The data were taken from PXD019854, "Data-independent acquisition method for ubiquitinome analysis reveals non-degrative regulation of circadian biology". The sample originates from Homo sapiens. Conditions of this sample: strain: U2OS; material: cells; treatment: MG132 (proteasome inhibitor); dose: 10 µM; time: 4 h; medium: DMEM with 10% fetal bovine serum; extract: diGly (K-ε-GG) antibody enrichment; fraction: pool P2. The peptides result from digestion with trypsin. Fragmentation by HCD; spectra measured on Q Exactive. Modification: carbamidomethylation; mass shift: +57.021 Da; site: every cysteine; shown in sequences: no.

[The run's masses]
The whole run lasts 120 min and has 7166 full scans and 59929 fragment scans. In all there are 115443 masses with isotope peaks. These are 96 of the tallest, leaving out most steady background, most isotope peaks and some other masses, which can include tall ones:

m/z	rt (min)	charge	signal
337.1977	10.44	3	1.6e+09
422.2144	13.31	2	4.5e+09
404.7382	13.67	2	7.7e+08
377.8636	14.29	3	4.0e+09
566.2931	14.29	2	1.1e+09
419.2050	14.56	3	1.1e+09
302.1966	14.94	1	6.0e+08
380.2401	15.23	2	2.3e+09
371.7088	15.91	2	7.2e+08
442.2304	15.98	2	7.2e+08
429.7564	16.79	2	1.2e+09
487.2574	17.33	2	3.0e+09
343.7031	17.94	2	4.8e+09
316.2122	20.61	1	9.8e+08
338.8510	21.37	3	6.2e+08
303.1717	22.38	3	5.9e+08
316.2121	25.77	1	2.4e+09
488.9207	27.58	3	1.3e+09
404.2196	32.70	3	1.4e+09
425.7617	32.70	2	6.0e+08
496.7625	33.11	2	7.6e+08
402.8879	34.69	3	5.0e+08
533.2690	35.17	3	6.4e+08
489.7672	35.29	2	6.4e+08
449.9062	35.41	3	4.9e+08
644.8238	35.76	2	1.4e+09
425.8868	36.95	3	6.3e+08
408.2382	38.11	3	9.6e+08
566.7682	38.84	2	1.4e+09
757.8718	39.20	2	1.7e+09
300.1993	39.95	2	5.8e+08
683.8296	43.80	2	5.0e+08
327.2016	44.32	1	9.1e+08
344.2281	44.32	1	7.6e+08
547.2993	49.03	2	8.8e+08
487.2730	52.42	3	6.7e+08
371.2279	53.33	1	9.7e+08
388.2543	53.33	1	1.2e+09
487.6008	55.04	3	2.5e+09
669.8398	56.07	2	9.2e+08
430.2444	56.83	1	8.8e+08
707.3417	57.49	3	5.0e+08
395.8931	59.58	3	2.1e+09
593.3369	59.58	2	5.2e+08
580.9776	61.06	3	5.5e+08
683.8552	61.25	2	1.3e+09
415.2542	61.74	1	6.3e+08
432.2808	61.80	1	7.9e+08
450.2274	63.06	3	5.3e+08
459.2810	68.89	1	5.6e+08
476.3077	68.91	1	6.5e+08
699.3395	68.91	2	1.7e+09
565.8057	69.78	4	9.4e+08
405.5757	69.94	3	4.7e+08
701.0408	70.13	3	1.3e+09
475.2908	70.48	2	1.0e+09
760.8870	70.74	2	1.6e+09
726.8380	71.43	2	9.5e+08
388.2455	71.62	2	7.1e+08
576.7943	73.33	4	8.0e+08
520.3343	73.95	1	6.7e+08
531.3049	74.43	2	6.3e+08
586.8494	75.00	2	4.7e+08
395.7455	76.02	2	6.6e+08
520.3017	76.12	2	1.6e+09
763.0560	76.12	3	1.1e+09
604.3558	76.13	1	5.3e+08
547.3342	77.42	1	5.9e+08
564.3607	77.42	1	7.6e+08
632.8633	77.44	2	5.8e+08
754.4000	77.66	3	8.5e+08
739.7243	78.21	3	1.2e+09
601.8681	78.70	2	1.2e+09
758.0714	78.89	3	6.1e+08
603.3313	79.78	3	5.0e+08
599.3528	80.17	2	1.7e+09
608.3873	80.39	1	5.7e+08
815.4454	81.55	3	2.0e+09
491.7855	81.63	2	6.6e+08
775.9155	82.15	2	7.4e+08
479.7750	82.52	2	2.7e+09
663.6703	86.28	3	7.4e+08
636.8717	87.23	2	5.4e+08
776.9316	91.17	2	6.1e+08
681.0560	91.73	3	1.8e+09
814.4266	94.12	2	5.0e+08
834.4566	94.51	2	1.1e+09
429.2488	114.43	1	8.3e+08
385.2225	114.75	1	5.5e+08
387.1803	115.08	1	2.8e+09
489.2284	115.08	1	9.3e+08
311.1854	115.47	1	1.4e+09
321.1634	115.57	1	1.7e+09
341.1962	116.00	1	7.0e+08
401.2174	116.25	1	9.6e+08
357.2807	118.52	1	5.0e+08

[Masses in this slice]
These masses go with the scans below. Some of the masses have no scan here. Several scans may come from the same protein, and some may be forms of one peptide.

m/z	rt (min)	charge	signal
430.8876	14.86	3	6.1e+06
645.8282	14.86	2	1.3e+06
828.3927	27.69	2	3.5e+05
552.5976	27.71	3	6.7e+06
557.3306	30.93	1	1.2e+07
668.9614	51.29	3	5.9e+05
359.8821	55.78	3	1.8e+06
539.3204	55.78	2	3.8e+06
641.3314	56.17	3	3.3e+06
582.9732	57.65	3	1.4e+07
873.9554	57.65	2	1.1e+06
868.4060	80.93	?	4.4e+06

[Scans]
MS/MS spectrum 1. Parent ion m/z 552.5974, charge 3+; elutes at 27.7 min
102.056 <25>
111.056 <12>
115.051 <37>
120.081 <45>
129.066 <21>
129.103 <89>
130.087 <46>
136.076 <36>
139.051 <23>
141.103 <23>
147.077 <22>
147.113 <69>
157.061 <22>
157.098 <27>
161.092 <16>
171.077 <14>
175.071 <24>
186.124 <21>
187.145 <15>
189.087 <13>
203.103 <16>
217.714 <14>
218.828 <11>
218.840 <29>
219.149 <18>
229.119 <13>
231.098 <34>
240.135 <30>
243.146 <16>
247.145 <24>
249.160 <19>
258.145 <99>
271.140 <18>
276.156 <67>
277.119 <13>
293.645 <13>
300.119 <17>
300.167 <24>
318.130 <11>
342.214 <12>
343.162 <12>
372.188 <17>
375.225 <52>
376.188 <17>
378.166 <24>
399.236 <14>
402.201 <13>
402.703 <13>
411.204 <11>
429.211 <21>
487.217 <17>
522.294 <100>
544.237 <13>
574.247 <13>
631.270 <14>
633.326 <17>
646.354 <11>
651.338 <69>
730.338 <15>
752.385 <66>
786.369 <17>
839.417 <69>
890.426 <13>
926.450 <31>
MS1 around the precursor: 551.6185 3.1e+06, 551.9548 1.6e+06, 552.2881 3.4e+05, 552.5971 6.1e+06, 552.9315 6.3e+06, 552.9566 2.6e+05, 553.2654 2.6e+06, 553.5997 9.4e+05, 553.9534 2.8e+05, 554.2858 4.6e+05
Peak labels: 147.113 is y1 | 276.156 is y2 | 375.225 is y3 | 522.294 is y4 | 651.338 is y5 | 752.385 is y6 | 839.417 is y7 | 926.450 is y8 | 157.098 is b2 | 399.236 is b3 | 730.338 is b6 | 130.087 is y1-NH3 | 258.145 is y2-H2O | 633.326 is y5-H2O | 411.204 is y7-H2O++ | 129.103 is a2 | 147.077 is int(SS-CO) | 157.061 is int(SS-H2O) | 161.092 is int(ST-CO) | 171.077 is int(ST-H2O) | 175.071 is int(SS) | 189.087 is int(ST) | 203.103 is int(TE-CO) | 219.149 is int(FV-CO) | 229.119 is int(VE) | 231.098 is int(TE) | 247.145 is int(FV) | 277.119 is int(EF) | 300.119 is int(STE-H2O) | 300.167 is int(GK[GG]) | 318.130 is int(STE) | 372.188 is int(K[GG]E) | 376.188 is int(EFV) | 378.166 is int(TEF) | 429.211 is int(GK[GG]E) | 487.217 is int(K[GG]ED) | 544.237 is int(GK[GG]ED) | 574.247 is int(K[GG]EDS) | 102.056 is imm E | 120.081 is imm F
Ranking: {"VGK[GG]EDSSSTEFVEK": "near certain"}
Source protein: Sorting nexin-2 (SNX2, O60749)

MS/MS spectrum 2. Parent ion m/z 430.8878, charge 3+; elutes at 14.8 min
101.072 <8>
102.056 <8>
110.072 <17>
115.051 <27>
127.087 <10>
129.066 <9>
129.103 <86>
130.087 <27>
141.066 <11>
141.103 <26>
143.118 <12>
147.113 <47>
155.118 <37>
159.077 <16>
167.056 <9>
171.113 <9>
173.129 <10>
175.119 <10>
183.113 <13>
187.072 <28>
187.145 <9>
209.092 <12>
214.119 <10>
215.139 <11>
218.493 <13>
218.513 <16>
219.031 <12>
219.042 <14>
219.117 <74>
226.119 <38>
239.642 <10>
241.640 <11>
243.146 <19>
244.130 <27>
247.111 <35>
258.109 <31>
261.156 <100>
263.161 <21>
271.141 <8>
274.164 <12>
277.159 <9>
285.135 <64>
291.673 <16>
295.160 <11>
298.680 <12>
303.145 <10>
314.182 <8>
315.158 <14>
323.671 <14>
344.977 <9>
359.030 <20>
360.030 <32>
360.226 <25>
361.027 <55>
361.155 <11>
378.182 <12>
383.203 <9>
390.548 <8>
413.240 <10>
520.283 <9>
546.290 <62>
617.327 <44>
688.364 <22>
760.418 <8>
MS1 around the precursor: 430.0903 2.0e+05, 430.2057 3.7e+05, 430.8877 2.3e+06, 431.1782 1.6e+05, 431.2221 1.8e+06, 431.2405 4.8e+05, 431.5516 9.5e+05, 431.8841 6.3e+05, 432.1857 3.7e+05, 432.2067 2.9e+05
Peak labels: 147.113 is y1 | 261.156 is y2 | 360.226 is y3 | 546.290 is y5 | 617.327 is y6 | 688.364 is y7 | 247.111 is b2 | 361.155 is b3 | 129.103 is y1-H2O | 130.087 is y1-NH3 | 243.146 is y2-H2O | 244.130 is y2-NH3 | 183.113 is b2-CH4SO | 219.117 is a2 | 258.109 is int(AAD)
Ranking: {"M[Oxidation]VNK[GG]AADAVNK": "near certain"}
Source protein: Sorting nexin-2 (SNX2, O60749)

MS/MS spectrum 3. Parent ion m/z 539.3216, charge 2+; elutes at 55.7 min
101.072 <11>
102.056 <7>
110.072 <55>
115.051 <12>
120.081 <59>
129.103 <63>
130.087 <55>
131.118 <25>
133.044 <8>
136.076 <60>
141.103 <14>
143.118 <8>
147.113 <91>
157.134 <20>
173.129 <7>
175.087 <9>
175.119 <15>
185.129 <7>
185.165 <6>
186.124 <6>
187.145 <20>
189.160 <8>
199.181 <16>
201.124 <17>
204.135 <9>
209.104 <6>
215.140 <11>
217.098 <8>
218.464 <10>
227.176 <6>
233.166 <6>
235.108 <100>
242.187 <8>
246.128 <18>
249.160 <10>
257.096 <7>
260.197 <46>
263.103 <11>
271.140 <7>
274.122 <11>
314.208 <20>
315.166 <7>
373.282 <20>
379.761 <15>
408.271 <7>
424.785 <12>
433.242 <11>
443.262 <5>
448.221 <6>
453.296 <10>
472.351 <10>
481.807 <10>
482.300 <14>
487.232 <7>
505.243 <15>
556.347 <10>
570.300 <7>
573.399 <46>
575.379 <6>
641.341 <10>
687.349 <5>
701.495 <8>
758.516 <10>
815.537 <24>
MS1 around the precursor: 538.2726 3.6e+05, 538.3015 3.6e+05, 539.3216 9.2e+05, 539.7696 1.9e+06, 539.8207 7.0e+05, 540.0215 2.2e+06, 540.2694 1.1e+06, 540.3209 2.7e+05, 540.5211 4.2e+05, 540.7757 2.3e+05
Peak labels: 147.113 is y1 | 260.197 is y2 | 373.282 is y3 | 472.351 is y4 | 573.399 is y5 | 815.537 is y6 | 408.271 is y6++ | 481.807 is y7++ | 263.103 is b2 | 505.243 is b3 | 129.103 is y1-H2O | 130.087 is y1-NH3 | 242.187 is y2-H2O | 487.232 is b3-H2O | 687.349 is b5-H2O | 235.108 is a2 | 173.129 is int(TV-CO) | 199.181 is int(II-CO) | 201.124 is int(TV) | 227.176 is int(II) | 314.208 is int(TVI) | 443.262 is int(K[GG]TV) | 556.347 is int(K[GG]TVI) | 120.081 is imm F
Ranking: {"DFK[GG]TVIIK": "near certain"}
Source protein: Sorting nexin-2 (SNX2, O60749)

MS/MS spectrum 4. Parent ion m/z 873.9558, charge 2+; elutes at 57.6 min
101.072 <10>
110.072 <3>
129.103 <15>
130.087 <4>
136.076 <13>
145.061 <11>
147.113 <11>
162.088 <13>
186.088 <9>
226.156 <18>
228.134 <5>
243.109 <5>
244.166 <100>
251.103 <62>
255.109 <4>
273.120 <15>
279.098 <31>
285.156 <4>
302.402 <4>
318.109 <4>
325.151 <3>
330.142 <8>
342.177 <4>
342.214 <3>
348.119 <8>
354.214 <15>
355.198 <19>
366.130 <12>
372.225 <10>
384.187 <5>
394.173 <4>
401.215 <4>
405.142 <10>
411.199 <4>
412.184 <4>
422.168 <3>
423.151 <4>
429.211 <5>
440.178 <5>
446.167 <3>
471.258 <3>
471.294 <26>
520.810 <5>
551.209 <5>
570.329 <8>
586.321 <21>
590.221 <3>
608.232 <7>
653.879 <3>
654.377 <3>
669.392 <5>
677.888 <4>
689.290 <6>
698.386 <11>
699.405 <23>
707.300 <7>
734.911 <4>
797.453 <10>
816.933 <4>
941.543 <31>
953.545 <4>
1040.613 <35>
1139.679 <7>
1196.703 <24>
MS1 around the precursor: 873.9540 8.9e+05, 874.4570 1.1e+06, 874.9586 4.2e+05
Peak labels: 147.113 is y1 | 244.166 is y2 | 372.225 is y3 | 471.294 is y4 | 586.321 is y5 | 699.405 is y6 | 941.543 is y7 | 1040.613 is y8 | 520.810 is y8++ | 1139.679 is y9 | 1196.703 is y10 | 734.911 is y13++ | 279.098 is b2 | 366.130 is b3 | 423.151 is b4 | 551.209 is b5 | 608.232 is b6 | 707.300 is b7 | 129.103 is y1-H2O | 130.087 is y1-NH3 | 226.156 is y2-H2O | 354.214 is y3-H2O | 355.198 is y3-NH3 | 653.879 is y11-H2O++ | 654.377 is y11-NH3++ | 348.119 is b3-H2O | 405.142 is b4-H2O | 590.221 is b6-H2O | 689.290 is b7-H2O | 251.103 is a2 | 145.061 is int(SG) | 186.088 is int(GQ) | 228.134 is int(VQ) | 243.109 is int(GQG) | 255.109 is int(SGQ-H2O) | 273.120 is int(SGQ) | 285.156 is int(QGV) | 330.142 is int(SGQG) | 342.177 is int(GQGV) | 342.214 is int(VK[GG]) | 471.258 is int(K[GG]LD) | 570.329 is int(VK[GG]LD) | 101.072 is imm Q | 136.076 is imm Y
Ranking: {"DYSGQGVVK[GG]LDVQPK": "near certain"}
Source protein: WD repeat-containing protein 1 (WDR1, O75083)

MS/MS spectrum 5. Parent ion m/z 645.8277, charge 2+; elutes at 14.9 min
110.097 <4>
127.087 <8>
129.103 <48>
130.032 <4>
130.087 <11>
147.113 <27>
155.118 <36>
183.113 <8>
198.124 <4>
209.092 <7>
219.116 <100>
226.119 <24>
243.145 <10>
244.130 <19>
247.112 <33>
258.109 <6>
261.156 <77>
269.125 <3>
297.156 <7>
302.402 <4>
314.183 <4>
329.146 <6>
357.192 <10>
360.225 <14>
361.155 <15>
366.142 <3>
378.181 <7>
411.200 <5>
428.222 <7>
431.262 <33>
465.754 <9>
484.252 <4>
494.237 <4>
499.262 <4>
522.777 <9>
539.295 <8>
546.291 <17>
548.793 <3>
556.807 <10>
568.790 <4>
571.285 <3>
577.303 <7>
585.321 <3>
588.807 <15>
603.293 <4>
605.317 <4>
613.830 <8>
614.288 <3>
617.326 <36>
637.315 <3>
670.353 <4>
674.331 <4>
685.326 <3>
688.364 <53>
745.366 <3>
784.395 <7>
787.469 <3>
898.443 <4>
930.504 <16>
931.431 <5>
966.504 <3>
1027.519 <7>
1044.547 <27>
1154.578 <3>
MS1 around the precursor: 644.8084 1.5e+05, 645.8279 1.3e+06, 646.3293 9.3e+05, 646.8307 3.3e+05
Same neutral mass as scan 2, at another charge and at about the same time. Recurring here: scan 2's b2, b3, y1, y2, y3, y5, y6 and y7.
Peak labels: 147.113 is y1 | 261.156 is y2 | 360.225 is y3 | 431.262 is y4 | 546.291 is y5 | 617.326 is y6 | 688.364 is y7 | 930.504 is y8 | 465.754 is y8++ | 1044.547 is y9 | 522.777 is y9++ | 247.112 is b2 | 361.155 is b3 | 603.293 is b4 | 674.331 is b5 | 745.366 is b6 | 931.431 is b8 | 129.103 is y1-H2O | 130.087 is y1-NH3 | 243.145 is y2-H2O | 244.130 is y2-NH3 | 670.353 is y7-H2O | 1027.519 is y9-NH3 | 183.113 is b2-CH4SO | 297.156 is b3-CH4SO | 539.295 is b4-CH4SO | 966.504 is b9-CH4SO | 219.116 is a2 | 613.830 is p-CH4SO++ | 637.315 is p-NH3++ | 258.109 is int(AAD) | 314.183 is int(K[GG]A) | 329.146 is int(AADA) | 357.192 is int(NK[GG]) | 499.262 is int(NK[GG]AA)
Ranking: {"M[Oxidation]VNK[GG]AADAVNK": "near certain"}
Source protein: Sorting nexin-2 (SNX2, O60749)

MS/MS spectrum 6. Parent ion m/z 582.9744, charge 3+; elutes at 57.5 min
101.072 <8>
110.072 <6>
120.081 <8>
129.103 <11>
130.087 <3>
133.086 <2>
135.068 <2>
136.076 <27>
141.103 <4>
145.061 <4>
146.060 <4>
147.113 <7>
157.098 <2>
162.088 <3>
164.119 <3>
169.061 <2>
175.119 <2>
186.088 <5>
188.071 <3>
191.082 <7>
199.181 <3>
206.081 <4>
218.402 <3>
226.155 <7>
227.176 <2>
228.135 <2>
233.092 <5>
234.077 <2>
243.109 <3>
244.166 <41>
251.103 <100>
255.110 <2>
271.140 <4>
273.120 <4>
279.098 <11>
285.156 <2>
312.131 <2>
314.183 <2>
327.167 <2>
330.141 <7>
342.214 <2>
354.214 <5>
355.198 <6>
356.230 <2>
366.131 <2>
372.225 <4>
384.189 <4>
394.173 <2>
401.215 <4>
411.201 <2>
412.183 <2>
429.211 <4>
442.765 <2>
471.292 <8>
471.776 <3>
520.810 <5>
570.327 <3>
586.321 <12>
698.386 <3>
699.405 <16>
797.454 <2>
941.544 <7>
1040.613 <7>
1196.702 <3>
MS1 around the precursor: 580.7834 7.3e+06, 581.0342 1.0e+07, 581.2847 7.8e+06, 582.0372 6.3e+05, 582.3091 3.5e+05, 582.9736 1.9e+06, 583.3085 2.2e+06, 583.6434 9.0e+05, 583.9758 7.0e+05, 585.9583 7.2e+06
Same neutral mass as scan 4, at another charge and at about the same time. Recurring here: scan 4's y3, y4, y5, y6, y7, y8, y8++ and y10.
Peak labels: 147.113 is y1 | 244.166 is y2 | 372.225 is y3 | 471.292 is y4 | 586.321 is y5 | 699.405 is y6 | 941.544 is y7 | 1040.613 is y8 | 520.810 is y8++ | 1196.702 is y10 | 279.098 is b2 | 366.131 is b3 | 129.103 is y1-H2O | 130.087 is y1-NH3 | 226.155 is y2-H2O | 354.214 is y3-H2O | 355.198 is y3-NH3 | 251.103 is a2 | 145.061 is int(SG) | 157.098 is int(GV) | 186.088 is int(GQ) | 228.135 is int(VQ) | 243.109 is int(GQG) | 255.110 is int(SGQ-H2O) | 273.120 is int(SGQ) | 285.156 is int(QGV) | 330.141 is int(SGQG) | 342.214 is int(VK[GG]) | 356.230 is int(K[GG]L) | 570.327 is int(VK[GG]LD) | 101.072 is imm Q | 136.076 is imm Y
Ranking: {"DYSGQGVVK[GG]LDVQPK": "near certain"}
Source protein: WD repeat-containing protein 1 (WDR1, O75083)

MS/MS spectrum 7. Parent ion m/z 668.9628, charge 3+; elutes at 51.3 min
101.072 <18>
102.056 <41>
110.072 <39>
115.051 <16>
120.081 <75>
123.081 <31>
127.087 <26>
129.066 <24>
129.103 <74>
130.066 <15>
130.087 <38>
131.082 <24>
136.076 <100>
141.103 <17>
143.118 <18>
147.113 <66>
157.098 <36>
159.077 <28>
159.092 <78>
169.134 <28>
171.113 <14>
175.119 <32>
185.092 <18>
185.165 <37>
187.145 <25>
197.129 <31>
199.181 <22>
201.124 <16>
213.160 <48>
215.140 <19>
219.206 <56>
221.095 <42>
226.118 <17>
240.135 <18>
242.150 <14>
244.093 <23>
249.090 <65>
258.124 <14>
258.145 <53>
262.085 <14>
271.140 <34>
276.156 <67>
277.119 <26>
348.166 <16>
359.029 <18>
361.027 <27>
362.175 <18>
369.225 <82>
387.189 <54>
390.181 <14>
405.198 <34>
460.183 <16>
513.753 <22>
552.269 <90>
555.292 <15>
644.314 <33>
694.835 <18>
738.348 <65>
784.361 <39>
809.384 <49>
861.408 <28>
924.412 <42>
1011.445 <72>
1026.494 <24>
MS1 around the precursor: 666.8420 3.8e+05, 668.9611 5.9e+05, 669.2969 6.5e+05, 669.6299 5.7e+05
Peak labels: 147.113 is y1 | 276.156 is y2 | 405.198 is y3 | 552.269 is y4 | 738.348 is y5 | 809.384 is y6 | 924.412 is y7 | 1011.445 is y8 | 249.090 is b2 | 362.175 is b3 | 129.103 is y1-H2O | 130.087 is y1-NH3 | 258.145 is y2-H2O | 387.189 is y3-H2O | 185.092 is b2-CH4SO | 221.095 is a2 | 187.145 is int(TI-CO) | 197.129 is int(TI-H2O) | 215.140 is int(TI) | 244.093 is int(NE) | 258.124 is int(AW) | 262.085 is int(M[Oxidation]N) | 277.119 is int(FE) | 390.181 is int(K[GG]M[Oxidation]) | 460.183 is int(SDAW) | 102.056 is imm E | 120.081 is imm F | 159.092 is imm W
Ranking: {"M[Oxidation]TIK[GG]M[Oxidation]NESDAWFEEK": "near certain"}
Source protein: Sorting nexin-2 (SNX2, O60749)

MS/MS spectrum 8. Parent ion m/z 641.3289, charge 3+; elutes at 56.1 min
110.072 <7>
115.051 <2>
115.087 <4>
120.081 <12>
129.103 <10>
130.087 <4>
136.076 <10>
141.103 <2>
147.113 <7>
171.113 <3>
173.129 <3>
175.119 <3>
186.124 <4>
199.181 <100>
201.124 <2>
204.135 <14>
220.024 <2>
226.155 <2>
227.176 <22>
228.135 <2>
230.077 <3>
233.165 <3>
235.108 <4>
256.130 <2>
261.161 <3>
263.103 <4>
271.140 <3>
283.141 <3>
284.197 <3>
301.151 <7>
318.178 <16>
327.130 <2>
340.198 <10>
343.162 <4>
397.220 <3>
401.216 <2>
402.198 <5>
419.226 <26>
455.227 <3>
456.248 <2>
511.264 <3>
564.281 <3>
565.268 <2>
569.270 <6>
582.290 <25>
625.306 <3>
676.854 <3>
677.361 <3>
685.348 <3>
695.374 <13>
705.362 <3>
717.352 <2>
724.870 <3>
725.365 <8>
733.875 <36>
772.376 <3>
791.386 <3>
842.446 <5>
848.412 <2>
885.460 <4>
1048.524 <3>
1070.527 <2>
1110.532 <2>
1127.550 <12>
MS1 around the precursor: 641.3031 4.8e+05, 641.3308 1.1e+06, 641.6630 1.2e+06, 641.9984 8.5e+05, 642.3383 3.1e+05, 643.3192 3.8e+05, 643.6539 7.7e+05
Peak labels: 147.113 is y1 | 204.135 is y2 | 318.178 is y3 | 419.226 is y4 | 582.290 is y5 | 695.374 is y6 | 842.446 is y7 | 1070.527 is y9 | 1127.550 is y10 | 564.281 is y10++ | 685.348 is y11++ | 733.875 is y12++ | 791.386 is y13++ | 848.412 is y15++ | 227.176 is b2 | 284.197 is b3 | 456.248 is b5 | 129.103 is y1-H2O | 130.087 is y1-NH3 | 186.124 is y2-H2O | 301.151 is y3-NH3 | 401.216 is y4-H2O | 402.198 is y4-NH3 | 565.268 is y5-NH3 | 677.361 is y6-H2O | 1110.532 is y10-NH3 | 724.870 is y12-H2O++ | 725.365 is y12-NH3++ | 199.181 is a2 | 115.051 is int(GG) | 171.113 is int(IG) | 228.135 is int(IGG) | 230.077 is int(GGD) | 233.165 is int(FL-CO) | 261.161 is int(FL) | 327.130 is int(GGDP) | 340.198 is int(PK[GG]) | 343.162 is int(IGGD) | 397.220 is int(PK[GG]G) | 455.227 is int(DPK[GG]) | 511.264 is int(PK[GG]GN) | 625.306 is int(PK[GG]GNN) | 772.376 is int(PK[GG]GNNF) | 120.081 is imm F | 136.076 is imm Y
Ranking: {"IIGGDPK[GG]GNNFLYTNGK": "near certain"}
Source protein: WD repeat-containing protein 1 (WDR1, O75083)

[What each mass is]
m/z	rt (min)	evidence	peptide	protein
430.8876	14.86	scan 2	M[Oxidation]VNK[GG]AADAVNK	SNX2
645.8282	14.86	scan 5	M[Oxidation]VNK[GG]AADAVNK	SNX2
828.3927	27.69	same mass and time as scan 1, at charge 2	VGK[GG]EDSSSTEFVEK	SNX2
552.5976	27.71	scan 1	VGK[GG]EDSSSTEFVEK	SNX2
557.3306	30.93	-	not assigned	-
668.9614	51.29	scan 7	M[Oxidation]TIK[GG]M[Oxidation]NESDAWFEEK	SNX2
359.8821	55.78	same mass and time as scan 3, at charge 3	DFK[GG]TVIIK	SNX2
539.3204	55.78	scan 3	DFK[GG]TVIIK	SNX2
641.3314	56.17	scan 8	IIGGDPK[GG]GNNFLYTNGK	WDR1
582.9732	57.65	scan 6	DYSGQGVVK[GG]LDVQPK	WDR1
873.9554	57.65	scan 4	DYSGQGVVK[GG]LDVQPK	WDR1
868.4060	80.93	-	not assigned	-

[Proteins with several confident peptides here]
- Scans 1, 2, 3, 5 and 7: 4 peptides of Sorting nexin-2 (SNX2, O60749). These scans cover residues 221-234, 284-309 and 485-492 of its 519 residues.
- Scans 4, 6 and 8: 2 peptides of WD repeat-containing protein 1 (WDR1, O75083). These scans cover residues 22-38 and 397-411 of its 606 residues.